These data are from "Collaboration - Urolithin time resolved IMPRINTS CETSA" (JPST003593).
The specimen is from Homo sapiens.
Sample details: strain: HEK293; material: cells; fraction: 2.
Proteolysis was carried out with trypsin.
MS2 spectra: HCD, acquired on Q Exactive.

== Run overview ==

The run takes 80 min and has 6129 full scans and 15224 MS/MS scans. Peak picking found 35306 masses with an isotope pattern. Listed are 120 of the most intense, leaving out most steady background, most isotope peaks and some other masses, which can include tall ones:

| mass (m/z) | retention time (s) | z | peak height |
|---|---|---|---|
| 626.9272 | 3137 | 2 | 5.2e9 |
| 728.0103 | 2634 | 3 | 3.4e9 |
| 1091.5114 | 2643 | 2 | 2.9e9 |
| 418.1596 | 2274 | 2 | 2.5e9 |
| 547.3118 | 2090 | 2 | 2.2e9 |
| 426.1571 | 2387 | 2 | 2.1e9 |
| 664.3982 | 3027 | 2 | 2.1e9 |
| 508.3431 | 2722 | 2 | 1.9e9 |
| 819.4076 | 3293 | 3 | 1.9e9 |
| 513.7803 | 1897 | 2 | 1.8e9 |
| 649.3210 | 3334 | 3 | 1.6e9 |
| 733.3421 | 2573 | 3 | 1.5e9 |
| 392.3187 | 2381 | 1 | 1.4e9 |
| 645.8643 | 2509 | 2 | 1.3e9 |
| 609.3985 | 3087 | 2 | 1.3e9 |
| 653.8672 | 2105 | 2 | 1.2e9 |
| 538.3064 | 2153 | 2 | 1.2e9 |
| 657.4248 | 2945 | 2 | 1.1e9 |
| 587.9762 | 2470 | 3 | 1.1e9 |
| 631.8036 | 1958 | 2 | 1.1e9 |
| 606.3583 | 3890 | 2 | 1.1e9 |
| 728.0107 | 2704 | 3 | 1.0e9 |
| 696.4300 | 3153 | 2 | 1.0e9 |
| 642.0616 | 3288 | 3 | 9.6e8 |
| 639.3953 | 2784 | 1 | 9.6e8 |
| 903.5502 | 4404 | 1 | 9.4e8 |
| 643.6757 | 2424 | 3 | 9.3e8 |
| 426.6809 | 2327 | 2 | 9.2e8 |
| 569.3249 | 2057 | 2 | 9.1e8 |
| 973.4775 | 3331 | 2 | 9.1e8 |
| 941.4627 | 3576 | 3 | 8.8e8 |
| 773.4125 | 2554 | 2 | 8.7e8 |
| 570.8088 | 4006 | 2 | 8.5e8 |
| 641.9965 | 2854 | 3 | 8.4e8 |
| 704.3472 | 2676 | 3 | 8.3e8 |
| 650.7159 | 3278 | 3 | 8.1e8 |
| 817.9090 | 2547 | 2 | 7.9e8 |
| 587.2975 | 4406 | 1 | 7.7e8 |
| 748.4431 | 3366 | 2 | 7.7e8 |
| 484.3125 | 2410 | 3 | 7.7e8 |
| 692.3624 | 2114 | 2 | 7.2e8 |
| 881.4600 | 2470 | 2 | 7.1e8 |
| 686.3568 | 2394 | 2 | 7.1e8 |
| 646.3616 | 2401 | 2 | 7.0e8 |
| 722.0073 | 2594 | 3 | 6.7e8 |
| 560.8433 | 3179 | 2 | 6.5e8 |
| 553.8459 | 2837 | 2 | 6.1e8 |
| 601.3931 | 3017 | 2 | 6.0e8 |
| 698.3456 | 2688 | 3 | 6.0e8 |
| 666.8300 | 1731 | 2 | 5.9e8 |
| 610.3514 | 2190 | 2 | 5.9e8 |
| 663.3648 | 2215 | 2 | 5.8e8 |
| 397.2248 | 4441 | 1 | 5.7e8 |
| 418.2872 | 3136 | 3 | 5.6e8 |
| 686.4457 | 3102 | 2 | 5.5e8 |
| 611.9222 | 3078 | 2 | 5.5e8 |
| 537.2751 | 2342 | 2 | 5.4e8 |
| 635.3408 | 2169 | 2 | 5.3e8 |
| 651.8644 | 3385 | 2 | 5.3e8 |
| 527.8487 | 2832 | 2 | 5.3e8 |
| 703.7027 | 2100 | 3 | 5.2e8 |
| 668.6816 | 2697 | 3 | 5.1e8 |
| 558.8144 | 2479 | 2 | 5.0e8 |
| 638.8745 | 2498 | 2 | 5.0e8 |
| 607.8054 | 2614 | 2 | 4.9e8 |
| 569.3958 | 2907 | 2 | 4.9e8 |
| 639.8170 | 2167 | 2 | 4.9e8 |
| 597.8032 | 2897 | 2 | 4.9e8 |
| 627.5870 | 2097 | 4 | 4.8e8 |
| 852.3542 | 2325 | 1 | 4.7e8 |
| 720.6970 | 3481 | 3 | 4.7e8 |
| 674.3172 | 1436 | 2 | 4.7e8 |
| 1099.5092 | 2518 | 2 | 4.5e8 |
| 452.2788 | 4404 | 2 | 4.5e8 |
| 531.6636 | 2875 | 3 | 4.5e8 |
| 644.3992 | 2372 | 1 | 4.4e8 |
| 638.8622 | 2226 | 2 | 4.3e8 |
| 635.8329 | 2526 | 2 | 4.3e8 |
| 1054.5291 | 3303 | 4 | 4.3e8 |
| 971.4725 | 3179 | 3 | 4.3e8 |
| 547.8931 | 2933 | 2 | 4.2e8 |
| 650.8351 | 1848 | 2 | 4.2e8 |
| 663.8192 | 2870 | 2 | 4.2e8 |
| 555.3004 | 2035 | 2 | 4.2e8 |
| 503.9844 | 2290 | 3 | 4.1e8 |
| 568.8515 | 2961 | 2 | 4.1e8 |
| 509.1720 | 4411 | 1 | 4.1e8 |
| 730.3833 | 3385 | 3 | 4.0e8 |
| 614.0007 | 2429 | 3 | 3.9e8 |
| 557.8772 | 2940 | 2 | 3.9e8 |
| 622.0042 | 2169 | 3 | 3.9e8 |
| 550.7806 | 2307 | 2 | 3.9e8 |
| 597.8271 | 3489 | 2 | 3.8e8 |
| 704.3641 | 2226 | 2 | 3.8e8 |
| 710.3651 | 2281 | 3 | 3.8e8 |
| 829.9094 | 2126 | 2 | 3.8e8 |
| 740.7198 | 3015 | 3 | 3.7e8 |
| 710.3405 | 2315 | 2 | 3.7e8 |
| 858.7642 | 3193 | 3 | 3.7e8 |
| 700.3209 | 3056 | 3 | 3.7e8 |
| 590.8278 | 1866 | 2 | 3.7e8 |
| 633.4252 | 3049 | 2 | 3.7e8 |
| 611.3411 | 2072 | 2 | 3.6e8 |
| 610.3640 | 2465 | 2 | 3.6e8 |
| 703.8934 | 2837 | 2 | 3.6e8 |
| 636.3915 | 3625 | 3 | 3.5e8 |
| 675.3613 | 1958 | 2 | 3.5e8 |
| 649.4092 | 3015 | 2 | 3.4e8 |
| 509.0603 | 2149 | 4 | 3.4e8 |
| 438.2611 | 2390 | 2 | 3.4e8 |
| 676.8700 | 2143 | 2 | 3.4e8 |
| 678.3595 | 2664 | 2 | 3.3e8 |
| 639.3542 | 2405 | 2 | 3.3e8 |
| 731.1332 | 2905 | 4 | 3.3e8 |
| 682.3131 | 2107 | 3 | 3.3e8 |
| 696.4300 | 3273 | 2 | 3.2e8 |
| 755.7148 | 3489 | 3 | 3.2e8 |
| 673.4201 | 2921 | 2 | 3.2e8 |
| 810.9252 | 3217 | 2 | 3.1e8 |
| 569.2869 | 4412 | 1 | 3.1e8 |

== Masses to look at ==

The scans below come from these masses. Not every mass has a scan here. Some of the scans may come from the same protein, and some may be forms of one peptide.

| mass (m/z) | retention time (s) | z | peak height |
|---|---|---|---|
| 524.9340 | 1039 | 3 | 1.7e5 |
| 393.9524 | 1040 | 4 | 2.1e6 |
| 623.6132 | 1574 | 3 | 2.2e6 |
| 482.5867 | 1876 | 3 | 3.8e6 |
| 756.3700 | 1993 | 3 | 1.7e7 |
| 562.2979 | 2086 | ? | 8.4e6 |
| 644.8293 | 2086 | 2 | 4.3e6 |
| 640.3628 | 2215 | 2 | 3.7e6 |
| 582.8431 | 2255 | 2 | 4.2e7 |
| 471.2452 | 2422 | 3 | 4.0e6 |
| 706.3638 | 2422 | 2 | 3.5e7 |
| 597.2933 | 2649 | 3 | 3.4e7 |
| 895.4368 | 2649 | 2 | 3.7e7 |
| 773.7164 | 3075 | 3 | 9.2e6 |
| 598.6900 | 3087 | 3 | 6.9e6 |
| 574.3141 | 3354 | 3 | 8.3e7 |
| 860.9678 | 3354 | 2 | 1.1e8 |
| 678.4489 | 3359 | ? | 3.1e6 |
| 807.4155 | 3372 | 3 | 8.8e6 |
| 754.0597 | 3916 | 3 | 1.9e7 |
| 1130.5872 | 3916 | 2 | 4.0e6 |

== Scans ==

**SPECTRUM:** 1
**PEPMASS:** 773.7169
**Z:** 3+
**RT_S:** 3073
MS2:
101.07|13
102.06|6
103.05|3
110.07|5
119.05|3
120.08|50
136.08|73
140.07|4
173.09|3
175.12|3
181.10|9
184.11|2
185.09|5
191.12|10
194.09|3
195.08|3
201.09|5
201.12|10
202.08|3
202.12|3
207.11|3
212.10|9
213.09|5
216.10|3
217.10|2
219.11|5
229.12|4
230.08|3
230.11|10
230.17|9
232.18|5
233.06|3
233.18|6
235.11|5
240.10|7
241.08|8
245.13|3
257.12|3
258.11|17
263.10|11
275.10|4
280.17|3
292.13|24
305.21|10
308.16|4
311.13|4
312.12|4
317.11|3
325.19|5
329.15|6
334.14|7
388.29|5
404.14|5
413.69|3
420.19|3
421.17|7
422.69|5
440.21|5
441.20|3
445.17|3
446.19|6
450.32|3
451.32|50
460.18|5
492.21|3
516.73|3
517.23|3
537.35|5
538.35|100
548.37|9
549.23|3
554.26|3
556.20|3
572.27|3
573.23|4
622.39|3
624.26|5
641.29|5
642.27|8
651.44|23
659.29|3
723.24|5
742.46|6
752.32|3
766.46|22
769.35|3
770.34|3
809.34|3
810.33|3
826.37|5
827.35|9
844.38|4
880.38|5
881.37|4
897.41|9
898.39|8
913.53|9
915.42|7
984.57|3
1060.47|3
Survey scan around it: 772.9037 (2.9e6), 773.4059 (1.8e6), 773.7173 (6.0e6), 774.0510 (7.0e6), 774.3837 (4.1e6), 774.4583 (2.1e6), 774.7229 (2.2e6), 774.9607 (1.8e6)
Assigned peaks: 451.32 y1, 538.35 y2, 651.44 y3, 766.46 y4, 913.53 y5, 984.57 y6, 230.11 b2, 572.27 b5, 844.38 b8, 915.42 b9, 212.10 b2-H2O, 213.09 b2-NH3, 325.19 b3-H2O, 440.21 b4-H2O, 441.20 b4-NH3, 554.26 b5-H2O, 641.29 b6-H2O, 642.27 b6-NH3, 769.35 b7-H2O, 770.34 b7-NH3, 826.37 b8-H2O, 827.35 b8-NH3, 897.41 b9-H2O, 898.39 b9-NH3, 1060.47 b10-H2O, 101.07 a1, 202.12 a2, 173.09 internal EA-CO, 191.12 internal AF-CO, 201.09 internal EA, 201.12 internal IS, 202.08 internal NS, 207.11 internal AY-CO, 216.10 internal SQ, 219.11 internal AF, 229.12 internal ID, 230.08 internal DN, 235.11 internal AY, 240.10 internal QE-H2O, 257.12 internal QGA, 258.11 internal QE, 263.10 internal FD, 292.13 internal YQ, 311.13 internal QEA-H2O, 317.11 internal DNS, 329.15 internal QEA, 334.14 internal AFD, 420.19 internal QGAY, 421.17 internal YQE, 445.17 internal DNSQ, 492.21 internal AYQE, 102.06 immonium E, 120.08 immonium F, 136.08 immonium Y, 305.21 intact tag
Proposed peptides:
1. QTIDNSQGAYQEAFDISK(+304.21) (99%)
From: 14-3-3 protein theta (YWHAQ, P27348)

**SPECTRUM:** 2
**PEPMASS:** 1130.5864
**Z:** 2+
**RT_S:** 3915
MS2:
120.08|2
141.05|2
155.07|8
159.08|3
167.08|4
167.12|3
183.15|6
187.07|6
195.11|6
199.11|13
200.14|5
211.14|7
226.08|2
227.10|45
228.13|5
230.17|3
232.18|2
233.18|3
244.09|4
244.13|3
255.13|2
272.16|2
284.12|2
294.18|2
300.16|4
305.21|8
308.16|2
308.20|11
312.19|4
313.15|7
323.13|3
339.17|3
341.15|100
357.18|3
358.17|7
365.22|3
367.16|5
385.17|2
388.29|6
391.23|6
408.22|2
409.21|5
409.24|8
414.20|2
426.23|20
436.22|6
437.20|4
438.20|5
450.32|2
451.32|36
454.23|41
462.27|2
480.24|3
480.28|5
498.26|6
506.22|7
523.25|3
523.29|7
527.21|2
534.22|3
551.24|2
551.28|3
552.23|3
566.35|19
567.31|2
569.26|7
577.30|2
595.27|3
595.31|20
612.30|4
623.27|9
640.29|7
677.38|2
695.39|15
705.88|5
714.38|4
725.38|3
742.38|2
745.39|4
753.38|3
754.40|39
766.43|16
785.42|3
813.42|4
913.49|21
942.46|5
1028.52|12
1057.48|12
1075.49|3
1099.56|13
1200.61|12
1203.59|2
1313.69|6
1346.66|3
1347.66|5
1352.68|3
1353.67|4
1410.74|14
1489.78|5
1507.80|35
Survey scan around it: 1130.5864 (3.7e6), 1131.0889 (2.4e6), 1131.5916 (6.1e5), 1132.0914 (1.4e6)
Assigned peaks: 451.32 y1, 566.35 y2, 695.39 y3, 766.43 y4, 913.49 y5, 1028.52 y6, 1099.56 y7, 1200.61 y8, 1313.69 y9, 1410.74 y10, 705.88 y10++, 1507.80 y11, 754.40 y11++, 187.07 b2, 300.16 b3, 640.29 b6, 753.38 b7, 677.38 y3-H2O, 1489.78 y11-H2O, 745.39 y11-H2O++, 623.27 b6-NH3, 159.08 a2, 272.16 a3, 612.30 a6, 725.38 a7, 294.18 internal PLT-H2O, 308.20 internal LPP, 312.19 internal PLT, 323.13 internal PEN-H2O, 339.17 internal ENL-H2O, 341.15 internal PEN, 357.18 internal ENL, 409.24 internal PPLT, 454.23 internal IPEN, 480.28 internal PPLTA, 498.26 internal PLTAD, 551.28 internal PENLP, 595.31 internal PPLTAD, 120.08 immonium F, 305.21 intact tag
Proposed peptides:
1. DAIPENLPPLTADFAEDK(+304.21) (99%)
From: Albumin (ALB, P02769, Bos taurus), a common contaminant

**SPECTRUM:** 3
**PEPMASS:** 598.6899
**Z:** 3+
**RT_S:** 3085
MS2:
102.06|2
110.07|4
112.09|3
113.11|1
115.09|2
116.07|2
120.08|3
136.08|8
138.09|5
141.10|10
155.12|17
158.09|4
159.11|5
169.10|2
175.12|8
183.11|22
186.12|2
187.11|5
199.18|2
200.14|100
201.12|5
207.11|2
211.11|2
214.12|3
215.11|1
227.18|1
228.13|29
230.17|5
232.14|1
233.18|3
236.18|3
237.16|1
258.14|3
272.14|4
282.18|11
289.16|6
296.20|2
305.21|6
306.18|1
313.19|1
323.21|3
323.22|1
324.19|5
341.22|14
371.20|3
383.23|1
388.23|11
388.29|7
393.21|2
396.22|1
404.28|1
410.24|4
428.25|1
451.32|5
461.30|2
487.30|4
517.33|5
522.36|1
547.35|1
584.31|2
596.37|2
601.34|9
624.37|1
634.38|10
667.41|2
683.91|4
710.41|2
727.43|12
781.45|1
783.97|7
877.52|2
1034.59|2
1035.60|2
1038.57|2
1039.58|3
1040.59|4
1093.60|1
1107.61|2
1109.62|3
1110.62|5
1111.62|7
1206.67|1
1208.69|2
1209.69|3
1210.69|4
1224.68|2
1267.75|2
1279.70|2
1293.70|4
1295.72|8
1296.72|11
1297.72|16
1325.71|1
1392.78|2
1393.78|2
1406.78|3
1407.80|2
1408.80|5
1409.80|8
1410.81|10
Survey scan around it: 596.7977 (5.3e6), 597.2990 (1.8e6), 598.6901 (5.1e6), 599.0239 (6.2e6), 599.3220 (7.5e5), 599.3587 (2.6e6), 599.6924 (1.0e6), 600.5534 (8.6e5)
Assigned peaks: 175.12 y1, 232.14 y2, 289.16 y3, 388.23 y4, 487.30 y5, 601.34 y6, 517.33 y7++, 1267.75 y9, 634.38 y9++, 683.91 y10++, 727.43 y11++, 783.97 y12++, 228.13 b2, 341.22 b3, 428.25 b4, 158.09 y1-NH3, 215.11 y2-NH3, 272.14 y3-NH3, 371.20 y4-NH3, 584.31 y6-NH3, 211.11 b2-NH3, 323.21 b3-H2O, 324.19 b3-NH3, 410.24 b4-H2O, 200.14 a2, 159.11 internal SV-CO, 169.10 internal SV-H2O, 183.11 internal LS-H2O, 186.12 internal NV-CO, 187.11 internal SV, 199.18 internal LL-CO, 201.12 internal LS, 214.12 internal NV, 227.18 internal LL, 258.14 internal SVA, 313.19 internal NVV, 547.35 internal K(+304.21)N, 596.37 internal YK(+304.21), 667.41 internal AYK(+304.21), 710.41 internal YK(+304.21)N, 781.45 internal AYK(+304.21)N, 112.09 immonium R-NH3, 136.08 immonium Y, 305.21 intact tag
Proposed peptides:
1. NLLSVAYK(+304.21)NVVGGR (99%)
From: 14-3-3 protein theta (YWHAQ, P27348)

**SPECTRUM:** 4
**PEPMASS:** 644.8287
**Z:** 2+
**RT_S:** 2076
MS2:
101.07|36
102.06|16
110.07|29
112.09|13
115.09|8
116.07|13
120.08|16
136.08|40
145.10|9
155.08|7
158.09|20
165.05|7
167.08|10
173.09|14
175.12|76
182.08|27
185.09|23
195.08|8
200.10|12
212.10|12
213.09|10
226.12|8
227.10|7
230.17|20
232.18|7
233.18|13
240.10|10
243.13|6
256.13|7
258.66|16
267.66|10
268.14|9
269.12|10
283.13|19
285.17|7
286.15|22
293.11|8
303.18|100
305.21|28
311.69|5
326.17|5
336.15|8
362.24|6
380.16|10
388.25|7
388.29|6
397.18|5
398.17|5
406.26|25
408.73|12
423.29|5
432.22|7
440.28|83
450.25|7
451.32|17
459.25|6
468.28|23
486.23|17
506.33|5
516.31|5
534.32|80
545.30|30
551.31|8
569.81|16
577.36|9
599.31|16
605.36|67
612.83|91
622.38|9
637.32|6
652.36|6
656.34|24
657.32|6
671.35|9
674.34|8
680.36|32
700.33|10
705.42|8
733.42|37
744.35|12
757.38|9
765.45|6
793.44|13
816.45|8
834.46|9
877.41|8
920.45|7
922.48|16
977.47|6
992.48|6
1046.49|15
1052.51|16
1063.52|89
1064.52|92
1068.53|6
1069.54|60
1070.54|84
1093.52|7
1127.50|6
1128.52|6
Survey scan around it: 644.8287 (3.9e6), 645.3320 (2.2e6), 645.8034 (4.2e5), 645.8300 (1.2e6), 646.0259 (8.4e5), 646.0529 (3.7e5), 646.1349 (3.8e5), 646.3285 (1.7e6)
Assigned peaks: 175.12 y1, 303.18 y2, 432.22 y3, 545.30 y4, 674.34 y5, 468.28 b1, 744.35 b3, 158.09 y1-NH3, 285.17 y2-H2O, 286.15 y2-NH3, 656.34 y5-H2O, 657.32 y5-NH3, 757.38 y6-CH4SO, 551.31 b2-CH4SO, 680.36 b3-CH4SO, 793.44 b4-CH4SO, 922.48 b5-CH4SO, 440.28 a1, 612.83 parent-CH4SO++, 101.07 immonium Q, 102.06 immonium E, 112.09 immonium R-NH3, 136.08 immonium Y, 305.21 intact tag
Proposed peptides:
1. (+304.21)-YM(+15.99)ELEQR (99%)
From: Cytospin-A (SPECC1L, Q69YQ0)

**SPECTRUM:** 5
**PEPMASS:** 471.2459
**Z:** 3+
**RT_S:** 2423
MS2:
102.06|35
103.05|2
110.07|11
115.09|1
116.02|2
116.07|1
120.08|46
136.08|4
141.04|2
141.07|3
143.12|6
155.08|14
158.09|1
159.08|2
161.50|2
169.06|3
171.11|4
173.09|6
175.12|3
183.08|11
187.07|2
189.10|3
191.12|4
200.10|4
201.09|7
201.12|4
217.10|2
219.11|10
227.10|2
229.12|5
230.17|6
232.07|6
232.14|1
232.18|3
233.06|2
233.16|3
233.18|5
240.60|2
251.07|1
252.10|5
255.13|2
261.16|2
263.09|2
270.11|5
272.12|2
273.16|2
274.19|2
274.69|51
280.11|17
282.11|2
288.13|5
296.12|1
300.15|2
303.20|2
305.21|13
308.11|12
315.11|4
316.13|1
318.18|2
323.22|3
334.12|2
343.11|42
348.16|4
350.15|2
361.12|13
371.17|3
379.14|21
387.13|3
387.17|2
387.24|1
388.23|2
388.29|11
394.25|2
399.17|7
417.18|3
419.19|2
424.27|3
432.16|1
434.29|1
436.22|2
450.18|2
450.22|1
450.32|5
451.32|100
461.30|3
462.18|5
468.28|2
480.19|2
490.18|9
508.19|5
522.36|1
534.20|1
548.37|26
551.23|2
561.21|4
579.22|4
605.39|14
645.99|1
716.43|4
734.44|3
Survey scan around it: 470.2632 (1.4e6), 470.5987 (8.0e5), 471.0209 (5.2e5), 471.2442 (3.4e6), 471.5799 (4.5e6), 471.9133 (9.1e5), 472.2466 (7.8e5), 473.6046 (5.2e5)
Assigned peaks: 451.32 y1, 548.37 y2, 274.69 y2++, 605.39 y3, 303.20 y3++, 734.44 y4, 201.09 b2, 361.12 b3, 508.19 b4, 579.22 b5, 434.29 y1-NH3, 716.43 y4-H2O, 183.08 b2-H2O, 343.11 b3-H2O, 490.18 b4-H2O, 561.21 b5-H2O, 102.06 a1, 173.09 a2, 480.19 a4, 551.23 a5, 143.12 internal AV-CO, 155.08 internal GP, 159.08 internal EG-CO, 169.06 internal EG-H2O, 171.11 internal AV, 187.07 internal EG, 191.12 internal FA-CO, 201.12 internal VE-CO, 219.11 internal FA, 229.12 internal VE, 232.07 internal AC(+57.02), 280.11 internal C(+57.02)F-CO, 300.15 internal AVE, 308.11 internal C(+57.02)F, 318.18 internal FAV, 379.14 internal AC(+57.02)F, 450.18 internal AC(+57.02)FA, 120.08 immonium F, 305.21 intact tag
Proposed peptides:
1. EAC(+57.02)FAVEGPK(+304.21) (99%)
From: Albumin (ALB, P02769, Bos taurus), a common contaminant

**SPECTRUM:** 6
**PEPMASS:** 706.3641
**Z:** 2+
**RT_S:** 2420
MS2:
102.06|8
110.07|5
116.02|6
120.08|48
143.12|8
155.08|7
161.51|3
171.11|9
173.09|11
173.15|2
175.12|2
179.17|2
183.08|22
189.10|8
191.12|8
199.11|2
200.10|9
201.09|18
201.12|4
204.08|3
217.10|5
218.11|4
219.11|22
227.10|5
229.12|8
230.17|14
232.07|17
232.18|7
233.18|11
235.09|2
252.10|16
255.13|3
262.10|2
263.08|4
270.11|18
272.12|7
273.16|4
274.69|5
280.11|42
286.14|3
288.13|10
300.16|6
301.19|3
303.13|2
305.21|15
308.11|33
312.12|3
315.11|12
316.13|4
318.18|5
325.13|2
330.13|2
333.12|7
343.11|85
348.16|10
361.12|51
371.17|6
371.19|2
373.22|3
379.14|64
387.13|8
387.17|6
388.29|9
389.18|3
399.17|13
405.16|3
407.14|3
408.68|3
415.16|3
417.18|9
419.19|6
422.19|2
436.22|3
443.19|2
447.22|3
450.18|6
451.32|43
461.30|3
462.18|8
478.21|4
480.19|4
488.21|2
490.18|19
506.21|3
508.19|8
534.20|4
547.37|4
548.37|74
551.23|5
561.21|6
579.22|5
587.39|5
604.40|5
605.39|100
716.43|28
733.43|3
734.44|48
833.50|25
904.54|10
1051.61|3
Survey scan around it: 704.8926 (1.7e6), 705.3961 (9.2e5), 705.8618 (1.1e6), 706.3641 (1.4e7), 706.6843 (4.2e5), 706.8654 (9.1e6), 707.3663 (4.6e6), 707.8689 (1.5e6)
The same neutral mass as scan 5, at another charge and at about the same time. Shared peaks include scan 5's b2, b3, b4, b5, y1, y2, y3 and y4.
Assigned peaks: 451.32 y1, 548.37 y2, 605.39 y3, 734.44 y4, 833.50 y5, 904.54 y6, 1051.61 y7, 201.09 b2, 361.12 b3, 508.19 b4, 579.22 b5, 587.39 y3-H2O, 716.43 y4-H2O, 183.08 b2-H2O, 343.11 b3-H2O, 490.18 b4-H2O, 561.21 b5-H2O, 102.06 a1, 173.09 a2, 333.12 a3, 480.19 a4, 551.23 a5, 143.12 internal AV-CO, 155.08 internal GP, 171.11 internal AV, 191.12 internal FA-CO, 201.12 internal VE-CO, 204.08 internal AC(+57.02)-CO, 219.11 internal FA, 229.12 internal VE, 232.07 internal AC(+57.02), 280.11 internal C(+57.02)F-CO, 286.14 internal VEG, 300.16 internal AVE, 308.11 internal C(+57.02)F, 318.18 internal FAV, 379.14 internal AC(+57.02)F, 447.22 internal FAVE, 450.18 internal AC(+57.02)FA, 478.21 internal C(+57.02)FAV, 120.08 immonium F, 305.21 intact tag
Proposed peptides:
1. EAC(+57.02)FAVEGPK(+304.21) (99%)
From: Albumin (ALB, P02769, Bos taurus), a common contaminant

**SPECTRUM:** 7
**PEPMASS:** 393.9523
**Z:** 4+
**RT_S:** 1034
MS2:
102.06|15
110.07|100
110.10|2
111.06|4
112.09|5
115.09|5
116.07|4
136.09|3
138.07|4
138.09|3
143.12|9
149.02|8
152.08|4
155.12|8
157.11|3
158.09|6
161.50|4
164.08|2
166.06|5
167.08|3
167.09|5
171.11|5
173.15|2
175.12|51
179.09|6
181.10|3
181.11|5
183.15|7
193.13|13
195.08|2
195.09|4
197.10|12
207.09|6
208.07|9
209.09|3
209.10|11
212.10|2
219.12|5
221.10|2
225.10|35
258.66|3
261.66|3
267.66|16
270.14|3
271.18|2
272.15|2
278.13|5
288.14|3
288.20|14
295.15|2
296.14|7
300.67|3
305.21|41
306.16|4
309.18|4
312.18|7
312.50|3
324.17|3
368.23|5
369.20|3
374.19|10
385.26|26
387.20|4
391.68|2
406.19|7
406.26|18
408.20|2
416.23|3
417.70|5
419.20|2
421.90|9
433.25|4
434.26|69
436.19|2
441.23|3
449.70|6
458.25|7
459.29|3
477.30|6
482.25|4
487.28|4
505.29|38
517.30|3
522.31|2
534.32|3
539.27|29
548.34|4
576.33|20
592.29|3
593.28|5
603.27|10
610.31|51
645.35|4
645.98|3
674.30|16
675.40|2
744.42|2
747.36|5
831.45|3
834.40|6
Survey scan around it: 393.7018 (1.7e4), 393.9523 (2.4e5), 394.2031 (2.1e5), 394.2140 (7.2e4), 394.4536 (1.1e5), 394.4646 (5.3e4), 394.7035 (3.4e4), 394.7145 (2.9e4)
Assigned peaks: 175.12 y1, 312.18 y2, 603.27 y5, 674.30 y6, 406.19 y7++, 449.70 y8++, 434.26 b1, 505.29 b2, 576.33 b3, 675.40 b4, 157.11 y1-H2O, 158.09 y1-NH3, 295.15 y2-NH3, 482.25 y4-CH4SO, 539.27 y5-CH4SO, 610.31 y6-CH4SO, 747.36 y7-CH4SO, 374.19 y7-CH4SO++, 834.40 y8-CH4SO, 417.70 y8-CH4SO++, 487.28 b2-H2O, 744.42 b5-H2O, 406.26 a1, 477.30 a2, 548.34 a3, 278.13 internal SHA-H2O, 296.14 internal SHA, 306.16 internal VSH-H2O, 324.17 internal VSH, 102.06 immonium E, 110.07 immonium H, 112.09 immonium R-NH3, 305.21 intact tag
Proposed peptides:
1. (+304.21)-EAAVSHAGSM(+15.99)HR (99%)
From: Nck-associated protein 1 (NCKAP1, Q9Y2A7)

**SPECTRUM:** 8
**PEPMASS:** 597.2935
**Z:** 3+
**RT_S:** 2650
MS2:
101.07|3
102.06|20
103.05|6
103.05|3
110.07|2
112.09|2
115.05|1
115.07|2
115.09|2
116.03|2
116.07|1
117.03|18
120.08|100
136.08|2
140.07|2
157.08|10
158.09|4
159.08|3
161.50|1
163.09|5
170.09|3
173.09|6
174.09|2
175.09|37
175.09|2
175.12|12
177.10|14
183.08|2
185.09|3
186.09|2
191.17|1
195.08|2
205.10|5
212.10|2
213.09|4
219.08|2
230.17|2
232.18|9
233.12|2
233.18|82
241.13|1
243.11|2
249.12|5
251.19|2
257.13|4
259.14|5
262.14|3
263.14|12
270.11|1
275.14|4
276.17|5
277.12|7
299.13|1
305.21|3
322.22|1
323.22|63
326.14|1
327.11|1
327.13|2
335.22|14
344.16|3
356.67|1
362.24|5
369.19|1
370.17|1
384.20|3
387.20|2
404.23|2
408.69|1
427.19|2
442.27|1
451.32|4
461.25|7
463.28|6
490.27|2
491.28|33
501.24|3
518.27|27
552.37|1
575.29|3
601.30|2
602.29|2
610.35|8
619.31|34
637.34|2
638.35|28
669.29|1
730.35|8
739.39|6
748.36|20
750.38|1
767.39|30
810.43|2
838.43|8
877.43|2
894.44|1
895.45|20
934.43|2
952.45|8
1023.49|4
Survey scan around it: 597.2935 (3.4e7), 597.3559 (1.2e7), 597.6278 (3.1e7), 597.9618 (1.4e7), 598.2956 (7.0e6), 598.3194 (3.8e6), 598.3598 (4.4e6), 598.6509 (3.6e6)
Assigned peaks: 175.12 y1, 276.17 y2, 404.23 y3, 461.25 y4, 518.27 y5, 619.31 y6, 748.36 y7, 952.45 y9, 1023.49 y10, 362.24 b1, 491.28 b2, 638.35 b3, 767.39 b4, 838.43 b5, 895.45 b6, 158.09 y1-NH3, 259.14 y2-NH3, 387.20 y3-NH3, 501.24 y5-NH3, 601.30 y6-H2O, 602.29 y6-NH3, 730.35 y7-H2O, 934.43 y9-H2O, 877.43 b6-H2O, 463.28 a2, 610.35 a3, 739.39 a4, 810.43 a5, 115.05 internal GG, 159.08 internal TG, 177.10 internal GF-CO, 186.09 internal GQ, 205.10 internal GF, 243.11 internal GGQ, 249.12 internal EF-CO, 277.12 internal EF, 344.16 internal TGGQ, 101.07 immonium Q, 102.06 immonium E, 112.09 immonium R-NH3, 120.08 immonium F, 305.21 intact tag
Proposed peptides:
1. (+304.21)-GEFEAGFETGGQTR (99%)
From: HBS1-like protein (HBS1L, Q9Y450)

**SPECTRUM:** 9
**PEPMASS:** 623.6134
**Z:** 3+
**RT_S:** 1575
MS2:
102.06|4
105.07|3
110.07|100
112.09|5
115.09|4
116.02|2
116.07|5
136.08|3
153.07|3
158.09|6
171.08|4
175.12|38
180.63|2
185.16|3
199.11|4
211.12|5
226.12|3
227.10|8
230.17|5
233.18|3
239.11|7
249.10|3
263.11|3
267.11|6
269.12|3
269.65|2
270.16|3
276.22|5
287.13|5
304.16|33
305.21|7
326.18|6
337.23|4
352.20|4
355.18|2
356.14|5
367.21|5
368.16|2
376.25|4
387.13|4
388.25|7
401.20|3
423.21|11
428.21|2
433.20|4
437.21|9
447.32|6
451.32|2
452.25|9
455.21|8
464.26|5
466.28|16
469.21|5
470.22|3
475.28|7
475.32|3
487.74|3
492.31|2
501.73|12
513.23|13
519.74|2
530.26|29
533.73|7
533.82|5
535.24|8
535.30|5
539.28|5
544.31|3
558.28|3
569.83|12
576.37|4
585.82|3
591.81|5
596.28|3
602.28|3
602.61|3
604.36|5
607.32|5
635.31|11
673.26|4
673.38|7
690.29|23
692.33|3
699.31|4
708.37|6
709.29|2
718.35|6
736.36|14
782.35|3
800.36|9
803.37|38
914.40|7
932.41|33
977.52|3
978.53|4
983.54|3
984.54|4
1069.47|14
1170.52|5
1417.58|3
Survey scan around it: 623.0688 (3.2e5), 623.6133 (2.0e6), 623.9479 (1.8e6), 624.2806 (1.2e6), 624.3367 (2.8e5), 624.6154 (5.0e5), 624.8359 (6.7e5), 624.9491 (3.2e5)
Assigned peaks: 175.12 y1, 304.16 y2, 433.20 y3, 530.26 y4, 690.29 y5, 803.37 y6, 932.41 y7, 1069.47 y8, 535.24 y8++, 1170.52 y9, 1417.58 y11, 709.29 y11++, 452.25 b1, 539.28 b2, 699.31 b3, 800.36 b4, 469.21 b5++, 533.73 b6++, 158.09 y1-NH3, 287.13 y2-NH3, 513.23 y4-NH3, 673.26 y5-NH3, 914.40 y7-H2O, 475.28 b2-CH4SO, 635.31 b3-CH4SO, 736.36 b4-CH4SO, 782.35 b4-H2O, 602.28 parent-CH4SO+++, 199.11 internal PE-CO, 211.12 internal TH-CO, 227.10 internal PE, 239.11 internal TH, 249.10 internal HE-H2O, 267.11 internal HE, 356.14 internal PEE, 368.16 internal THE, 387.13 internal C(+57.02)PE, 102.06 immonium E, 110.07 immonium H, 112.09 immonium R-NH3, 305.21 intact tag, 602.61 parent-CH4SO+++ 13C
Proposed peptides:
1. (+304.21)-M(+15.99)SC(+57.02)THELC(+57.02)PEER (99%)
From: Nck-associated protein 1 (NCKAP1, Q9Y2A7)

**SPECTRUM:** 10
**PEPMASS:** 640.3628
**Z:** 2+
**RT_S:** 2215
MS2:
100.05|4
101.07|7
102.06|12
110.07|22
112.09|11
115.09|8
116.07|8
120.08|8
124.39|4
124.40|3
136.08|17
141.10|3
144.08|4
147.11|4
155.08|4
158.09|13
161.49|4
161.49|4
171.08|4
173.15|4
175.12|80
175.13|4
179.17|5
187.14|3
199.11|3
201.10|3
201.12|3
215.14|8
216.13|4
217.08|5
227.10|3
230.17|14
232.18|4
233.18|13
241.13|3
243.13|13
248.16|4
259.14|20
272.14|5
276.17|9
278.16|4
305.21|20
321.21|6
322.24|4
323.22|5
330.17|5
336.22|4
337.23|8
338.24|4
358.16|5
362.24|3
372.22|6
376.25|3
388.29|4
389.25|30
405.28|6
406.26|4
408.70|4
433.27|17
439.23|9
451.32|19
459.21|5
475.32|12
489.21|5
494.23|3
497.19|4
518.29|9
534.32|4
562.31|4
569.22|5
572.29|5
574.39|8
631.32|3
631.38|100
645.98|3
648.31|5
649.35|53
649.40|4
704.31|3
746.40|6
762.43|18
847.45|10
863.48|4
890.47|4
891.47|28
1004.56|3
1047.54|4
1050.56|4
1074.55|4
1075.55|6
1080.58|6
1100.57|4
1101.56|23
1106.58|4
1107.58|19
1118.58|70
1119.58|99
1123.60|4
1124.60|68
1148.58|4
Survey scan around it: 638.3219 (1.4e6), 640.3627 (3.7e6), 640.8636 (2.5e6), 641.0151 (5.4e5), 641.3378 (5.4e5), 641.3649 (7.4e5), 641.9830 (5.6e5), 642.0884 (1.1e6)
Assigned peaks: 175.12 y1, 276.17 y2, 389.25 y3, 518.29 y4, 631.38 y5, 746.40 y6, 847.45 y7, 433.27 b1, 534.32 b2, 649.35 b3, 762.43 b4, 891.47 b5, 1004.56 b6, 158.09 y1-NH3, 259.14 y2-NH3, 372.22 y3-NH3, 405.28 a1, 863.48 a5, 330.17 internal TDI, 358.16 internal DIE, 459.21 internal TDIE, 101.07 immonium Q, 102.06 immonium E, 112.09 immonium R-NH3, 305.21 intact tag
Proposed peptides:
1. (+304.21)-QTDIEITR (99%)
From: T-complex protein 1 subunit gamma (CCT3, P49368)

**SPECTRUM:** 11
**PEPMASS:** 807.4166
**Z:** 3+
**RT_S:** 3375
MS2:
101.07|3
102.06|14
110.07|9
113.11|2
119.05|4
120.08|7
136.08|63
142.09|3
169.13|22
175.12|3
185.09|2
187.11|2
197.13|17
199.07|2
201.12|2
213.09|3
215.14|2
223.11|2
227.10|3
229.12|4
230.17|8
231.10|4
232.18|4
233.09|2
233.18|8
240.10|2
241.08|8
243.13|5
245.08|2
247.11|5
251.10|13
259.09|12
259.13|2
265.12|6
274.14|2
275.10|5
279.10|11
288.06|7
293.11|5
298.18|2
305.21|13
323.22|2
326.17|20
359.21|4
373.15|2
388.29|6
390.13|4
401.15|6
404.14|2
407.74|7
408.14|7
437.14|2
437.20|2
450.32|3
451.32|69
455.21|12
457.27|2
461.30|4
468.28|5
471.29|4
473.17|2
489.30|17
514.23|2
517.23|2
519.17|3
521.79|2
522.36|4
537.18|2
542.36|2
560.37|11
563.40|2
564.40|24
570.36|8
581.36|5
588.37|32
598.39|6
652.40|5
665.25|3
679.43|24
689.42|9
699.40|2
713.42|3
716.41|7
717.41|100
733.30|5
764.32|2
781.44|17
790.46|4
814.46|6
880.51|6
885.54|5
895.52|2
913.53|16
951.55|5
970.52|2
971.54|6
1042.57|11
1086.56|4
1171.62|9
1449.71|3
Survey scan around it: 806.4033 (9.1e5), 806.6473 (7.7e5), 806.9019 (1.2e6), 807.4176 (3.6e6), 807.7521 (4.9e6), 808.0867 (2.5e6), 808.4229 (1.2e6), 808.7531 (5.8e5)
Assigned peaks: 451.32 y1, 564.40 y2, 679.43 y3, 971.54 y5, 1086.56 y6, 489.30 b2, 588.37 b3, 717.41 b4, 814.46 b5, 913.53 b6, 1042.57 b7, 1171.62 b8, 1449.71 b10, 790.46 y4-H2O, 471.29 b2-H2O, 570.36 b3-H2O, 699.40 b4-H2O, 895.52 b6-H2O, 461.30 a2, 560.37 a3, 689.42 a4, 885.54 a6, 169.13 internal PV-CO, 187.11 internal SV, 197.13 internal PV, 201.12 internal VE-CO, 227.10 internal EP, 229.12 internal VE, 231.10 internal EE-CO, 241.08 internal EE-H2O, 245.08 internal ED, 251.10 internal YD-CO, 259.09 internal EE, 265.12 internal EY-CO, 275.10 internal EY-H2O, 279.10 internal YD, 293.11 internal EY, 326.17 internal VEP, 390.13 internal EYD-H2O, 408.14 internal EYD, 455.21 internal EPVE, 537.18 internal EEYD, 733.30 internal PVEEYD, 102.06 immonium E, 136.08 immonium Y, 305.21 intact tag
Proposed peptides:
1. (+304.21)-PSVEPVEEYDYEDLK(+304.21) (99%)
From: HBS1-like protein (HBS1L, Q9Y450)

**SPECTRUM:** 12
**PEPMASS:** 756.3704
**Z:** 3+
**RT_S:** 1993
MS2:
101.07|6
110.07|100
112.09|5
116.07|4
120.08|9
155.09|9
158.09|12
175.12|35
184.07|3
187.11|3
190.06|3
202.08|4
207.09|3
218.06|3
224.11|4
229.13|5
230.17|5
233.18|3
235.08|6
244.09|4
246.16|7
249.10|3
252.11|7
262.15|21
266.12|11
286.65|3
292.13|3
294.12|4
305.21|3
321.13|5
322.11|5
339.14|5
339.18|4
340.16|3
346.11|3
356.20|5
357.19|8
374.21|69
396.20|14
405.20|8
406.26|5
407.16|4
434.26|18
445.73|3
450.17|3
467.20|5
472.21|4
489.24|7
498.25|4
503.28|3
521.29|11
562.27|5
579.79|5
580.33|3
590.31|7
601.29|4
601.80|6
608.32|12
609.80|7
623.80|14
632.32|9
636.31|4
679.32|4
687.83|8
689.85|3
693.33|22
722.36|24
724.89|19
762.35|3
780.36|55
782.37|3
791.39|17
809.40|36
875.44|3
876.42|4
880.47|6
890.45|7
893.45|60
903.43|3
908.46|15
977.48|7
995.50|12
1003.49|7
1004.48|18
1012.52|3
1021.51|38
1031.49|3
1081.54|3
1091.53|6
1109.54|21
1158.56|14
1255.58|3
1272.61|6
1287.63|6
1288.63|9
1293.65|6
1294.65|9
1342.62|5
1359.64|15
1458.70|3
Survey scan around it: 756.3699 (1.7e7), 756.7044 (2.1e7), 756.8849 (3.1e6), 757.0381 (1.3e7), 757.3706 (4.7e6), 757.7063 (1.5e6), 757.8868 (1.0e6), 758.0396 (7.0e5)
Assigned peaks: 175.12 y1, 246.16 y2, 374.21 y3, 489.24 y4, 636.31 y5, 693.33 y6, 780.36 y7, 893.45 y8, 1021.51 y9, 1158.56 y10, 579.79 y10++, 1272.61 y11, 1359.64 y12, 1458.70 y13, 434.26 b1, 521.29 b2, 608.32 b3, 722.36 b4, 809.40 b5, 908.46 b6, 995.50 b7, 1109.54 b8, 623.80 b9++, 687.83 b10++, 158.09 y1-NH3, 229.13 y2-NH3, 356.20 y3-H2O, 357.19 y3-NH3, 472.21 y4-NH3, 762.35 y7-H2O, 875.44 y8-H2O, 876.42 y8-NH3, 1003.49 y9-H2O, 1004.48 y9-NH3, 1255.58 y11-NH3, 1342.62 y12-NH3, 503.28 b2-H2O, 590.31 b3-H2O, 791.39 b5-H2O, 890.45 b6-H2O, 977.48 b7-H2O, 1091.53 b8-H2O, 679.32 b10-NH3++, 406.26 a1, 580.33 a3, 880.47 a6, 1081.54 a8, 184.07 internal SN-H2O, 187.11 internal SV, 202.08 internal SN, 224.11 internal NH-CO, 244.09 internal DQ, 252.11 internal NH, 266.12 internal HQ, 292.13 internal SGF, 321.13 internal SNH-H2O, 339.14 internal SNH, 407.16 internal SGFD, 467.20 internal SNHQ, 101.07 immonium Q, 110.07 immonium H, 112.09 immonium R-NH3, 120.08 immonium F, 305.21 intact tag
Proposed peptides:
1. (+304.21)-ESSNSVSNHQLSGFDQAR (99%)
From: HBS1-like protein (HBS1L, Q9Y450)

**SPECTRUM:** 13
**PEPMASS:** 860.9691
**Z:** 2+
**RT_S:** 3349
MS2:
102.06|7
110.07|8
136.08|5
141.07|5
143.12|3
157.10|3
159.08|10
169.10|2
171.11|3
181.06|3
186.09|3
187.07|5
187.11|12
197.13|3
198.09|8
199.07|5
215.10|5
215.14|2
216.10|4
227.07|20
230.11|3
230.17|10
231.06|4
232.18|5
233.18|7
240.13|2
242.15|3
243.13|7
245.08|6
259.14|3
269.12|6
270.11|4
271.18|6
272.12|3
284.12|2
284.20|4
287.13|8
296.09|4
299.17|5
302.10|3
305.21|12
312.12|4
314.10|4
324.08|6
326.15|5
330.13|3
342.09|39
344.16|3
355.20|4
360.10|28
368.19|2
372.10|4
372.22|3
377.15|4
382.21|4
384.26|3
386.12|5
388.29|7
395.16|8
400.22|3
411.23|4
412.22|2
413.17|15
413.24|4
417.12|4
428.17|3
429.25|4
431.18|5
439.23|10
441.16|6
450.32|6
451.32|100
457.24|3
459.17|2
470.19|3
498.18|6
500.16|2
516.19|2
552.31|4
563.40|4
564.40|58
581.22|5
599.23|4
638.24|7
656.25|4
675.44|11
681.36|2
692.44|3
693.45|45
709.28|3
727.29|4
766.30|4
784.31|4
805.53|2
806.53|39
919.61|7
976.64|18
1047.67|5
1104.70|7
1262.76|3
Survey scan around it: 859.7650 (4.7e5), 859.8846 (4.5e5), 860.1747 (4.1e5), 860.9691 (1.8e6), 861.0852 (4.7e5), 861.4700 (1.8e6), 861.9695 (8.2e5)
Assigned peaks: 451.32 y1, 564.40 y2, 693.45 y3, 806.53 y4, 919.61 y5, 976.64 y6, 1047.67 y7, 1104.70 y8, 1262.76 y10, 245.08 b2, 360.10 b3, 459.17 b4, 516.19 b5, 675.44 y3-H2O, 227.07 b2-H2O, 342.09 b3-H2O, 441.16 b4-H2O, 498.18 b5-H2O, 599.23 b6-H2O, 656.25 b7-H2O, 727.29 b8-H2O, 784.31 b9-H2O, 102.06 a1, 431.18 a4, 141.07 internal GT-H2O, 143.12 internal GL-CO, 157.10 internal VG, 159.08 internal GT, 171.11 internal GL, 186.09 internal GAG, 187.11 internal DV-CO, 198.09 internal GTG-H2O, 215.10 internal DV, 215.14 internal LE-CO, 216.10 internal GTG, 230.11 internal TGA, 231.06 internal DD, 242.15 internal AGL, 243.13 internal LE, 272.12 internal DVG, 284.20 internal GLL, 287.13 internal GTGA, 299.17 internal GAGL, 330.13 internal DDV, 413.24 internal GLLE, 305.21 intact tag
Proposed peptides:
1. EDDVGTGAGLLEIK(+304.21) (99%)
From: T-complex protein 1 subunit gamma (CCT3, P49368)

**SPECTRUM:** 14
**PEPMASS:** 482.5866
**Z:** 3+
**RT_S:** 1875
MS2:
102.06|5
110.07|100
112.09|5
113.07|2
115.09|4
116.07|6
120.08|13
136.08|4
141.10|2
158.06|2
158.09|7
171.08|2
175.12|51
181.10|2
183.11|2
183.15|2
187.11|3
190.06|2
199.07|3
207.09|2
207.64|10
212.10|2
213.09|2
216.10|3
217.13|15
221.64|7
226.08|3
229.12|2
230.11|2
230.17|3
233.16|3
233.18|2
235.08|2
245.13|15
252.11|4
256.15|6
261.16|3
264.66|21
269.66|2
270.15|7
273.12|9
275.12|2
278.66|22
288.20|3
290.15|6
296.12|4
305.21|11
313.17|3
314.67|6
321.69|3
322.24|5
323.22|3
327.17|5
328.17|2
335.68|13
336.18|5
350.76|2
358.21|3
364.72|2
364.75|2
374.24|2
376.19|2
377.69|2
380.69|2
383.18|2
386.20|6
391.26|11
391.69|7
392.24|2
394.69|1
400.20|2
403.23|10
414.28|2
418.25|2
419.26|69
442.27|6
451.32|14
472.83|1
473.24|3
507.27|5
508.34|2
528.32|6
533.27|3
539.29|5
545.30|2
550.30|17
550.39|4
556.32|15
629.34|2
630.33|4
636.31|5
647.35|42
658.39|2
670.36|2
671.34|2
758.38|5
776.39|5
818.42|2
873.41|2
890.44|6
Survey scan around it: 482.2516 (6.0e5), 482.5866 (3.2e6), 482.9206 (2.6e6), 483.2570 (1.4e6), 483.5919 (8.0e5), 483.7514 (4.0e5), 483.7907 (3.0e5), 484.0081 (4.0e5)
Assigned peaks: 175.12 y1, 290.15 y2, 403.23 y3, 550.30 y4, 647.35 y5, 776.39 y6, 890.44 y7, 419.26 b1, 556.32 b2, 278.66 b2++, 670.36 b3, 335.68 b3++, 400.20 b4++, 636.31 b8++, 158.09 y1-NH3, 273.12 y2-NH3, 386.20 y3-NH3, 533.27 y4-NH3, 629.34 y5-H2O, 630.33 y5-NH3, 758.38 y6-H2O, 873.41 y7-NH3, 539.29 b2-NH3, 269.66 b2-H2O++, 270.15 b2-NH3++, 327.17 b3-NH3++, 391.69 b4-NH3++, 391.26 a1, 528.32 a2, 217.13 internal PF-CO, 229.12 internal LD, 233.16 internal FL-CO, 245.13 internal PF, 252.11 internal HN, 261.16 internal FL, 358.21 internal PFL, 376.19 internal FLD, 473.24 internal PFLD, 102.06 immonium E, 110.07 immonium H, 112.09 immonium R-NH3, 120.08 immonium F, 305.21 intact tag
Proposed peptides:
1. (+304.21)-NHNEPFLDR (99%)
From: Histone-lysine N-methyltransferase SETMAR (SETMAR, Q53H47)

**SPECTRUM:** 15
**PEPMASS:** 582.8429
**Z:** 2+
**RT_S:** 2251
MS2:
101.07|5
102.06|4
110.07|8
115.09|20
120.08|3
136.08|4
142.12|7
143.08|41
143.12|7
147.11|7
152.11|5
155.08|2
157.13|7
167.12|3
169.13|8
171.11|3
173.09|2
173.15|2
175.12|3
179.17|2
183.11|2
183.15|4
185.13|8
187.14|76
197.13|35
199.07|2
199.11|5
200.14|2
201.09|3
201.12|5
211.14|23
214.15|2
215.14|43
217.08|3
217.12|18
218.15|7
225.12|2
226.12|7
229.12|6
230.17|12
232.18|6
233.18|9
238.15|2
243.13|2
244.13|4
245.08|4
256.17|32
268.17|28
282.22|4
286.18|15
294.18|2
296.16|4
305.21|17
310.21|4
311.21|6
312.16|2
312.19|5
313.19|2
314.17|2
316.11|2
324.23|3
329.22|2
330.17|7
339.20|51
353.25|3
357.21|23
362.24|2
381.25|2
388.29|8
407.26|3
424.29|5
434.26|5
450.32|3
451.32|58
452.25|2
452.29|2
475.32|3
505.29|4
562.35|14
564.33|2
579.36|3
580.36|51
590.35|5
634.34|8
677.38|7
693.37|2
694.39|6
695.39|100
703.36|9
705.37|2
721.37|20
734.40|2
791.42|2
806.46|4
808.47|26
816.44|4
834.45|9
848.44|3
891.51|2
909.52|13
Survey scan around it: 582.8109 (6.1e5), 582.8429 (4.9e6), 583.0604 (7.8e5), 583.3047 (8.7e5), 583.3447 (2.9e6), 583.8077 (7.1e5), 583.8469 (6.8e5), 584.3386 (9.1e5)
Assigned peaks: 451.32 y1, 580.36 y2, 695.39 y3, 808.47 y4, 909.52 y5, 143.08 b2, 256.17 b3, 357.21 b4, 562.35 y2-H2O, 677.38 y3-H2O, 891.51 y5-H2O, 238.15 b3-H2O, 339.20 b4-H2O, 452.29 b5-H2O, 115.09 a2, 329.22 a4, 157.13 internal AL-CO, 185.13 internal AL, 187.14 internal LT-CO, 197.13 internal LT-H2O, 201.12 internal ID-CO, 215.14 internal LT, 217.08 internal DE-CO, 229.12 internal ID, 245.08 internal DE, 268.17 internal ALT-H2O, 286.18 internal ALT, 312.16 internal TID-H2O, 330.17 internal TID, 102.06 immonium E, 305.21 intact tag
Proposed peptides:
1. AALTIDEK(+304.21) (99%)
From: Alpha-1-antiproteinase (SERPINA1, P34955, Bos taurus), a common contaminant

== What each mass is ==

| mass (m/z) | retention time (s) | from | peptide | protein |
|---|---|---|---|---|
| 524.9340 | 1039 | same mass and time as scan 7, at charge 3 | (+304.21)-EAAVSHAGSM(+15.99)HR | NCKAP1 |
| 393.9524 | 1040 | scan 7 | (+304.21)-EAAVSHAGSM(+15.99)HR | NCKAP1 |
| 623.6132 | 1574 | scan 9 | (+304.21)-M(+15.99)SC(+57.02)THELC(+57.02)PEER | NCKAP1 |
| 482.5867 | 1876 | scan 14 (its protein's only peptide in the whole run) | (+304.21)-NHNEPFLDR | SETMAR (rests on one peptide) |
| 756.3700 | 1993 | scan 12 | (+304.21)-ESSNSVSNHQLSGFDQAR | HBS1L |
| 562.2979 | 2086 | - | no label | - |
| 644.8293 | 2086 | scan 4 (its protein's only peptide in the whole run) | (+304.21)-YM(+15.99)ELEQR | SPECC1L (rests on one peptide) |
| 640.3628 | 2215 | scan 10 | (+304.21)-QTDIEITR | CCT3 |
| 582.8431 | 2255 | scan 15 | AALTIDEK(+304.21) | SERPINA1 of Bos taurus, a contaminant |
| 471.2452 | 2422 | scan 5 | EAC(+57.02)FAVEGPK(+304.21) | ALB of Bos taurus, a contaminant |
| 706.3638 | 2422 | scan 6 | EAC(+57.02)FAVEGPK(+304.21) | ALB of Bos taurus, a contaminant |
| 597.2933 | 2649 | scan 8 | (+304.21)-GEFEAGFETGGQTR | HBS1L |
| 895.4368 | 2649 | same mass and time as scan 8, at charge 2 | (+304.21)-GEFEAGFETGGQTR | HBS1L |
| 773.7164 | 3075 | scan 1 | QTIDNSQGAYQEAFDISK(+304.21) | YWHAQ |
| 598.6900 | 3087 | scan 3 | NLLSVAYK(+304.21)NVVGGR | YWHAQ |
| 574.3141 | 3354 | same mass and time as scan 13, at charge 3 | EDDVGTGAGLLEIK(+304.21) | CCT3 |
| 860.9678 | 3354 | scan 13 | EDDVGTGAGLLEIK(+304.21) | CCT3 |
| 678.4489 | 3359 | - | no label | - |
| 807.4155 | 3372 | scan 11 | (+304.21)-PSVEPVEEYDYEDLK(+304.21) | HBS1L |
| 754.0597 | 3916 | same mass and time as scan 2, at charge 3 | DAIPENLPPLTADFAEDK(+304.21) | ALB of Bos taurus, a contaminant |
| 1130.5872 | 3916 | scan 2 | DAIPENLPPLTADFAEDK(+304.21) | ALB of Bos taurus, a contaminant |

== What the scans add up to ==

- Scans 1 and 3: 2 peptides of 14-3-3 protein theta (YWHAQ, P27348). These scans cover residues 42-55 and 140-157 of its 245 residues.
- Scans 2, 5 and 6: 2 peptides of Albumin (ALB, P02769, Bos taurus), a common contaminant. These scans cover residues 319-336 and 588-597 of its 607 residues.
- Scans 7 and 9: 2 peptides of Nck-associated protein 1 (NCKAP1, Q9Y2A7). These scans cover residues 329-340 and 577-588 of its 1128 residues.
- Scans 8, 11 and 12: 3 peptides of HBS1-like protein (HBS1L, Q9Y450). These scans cover residues 48-80 and 374-387 of its 684 residues.
- Scans 10 and 13: 2 peptides of T-complex protein 1 subunit gamma (CCT3, P49368). These scans cover residues 253-260 and 340-353 of its 545 residues.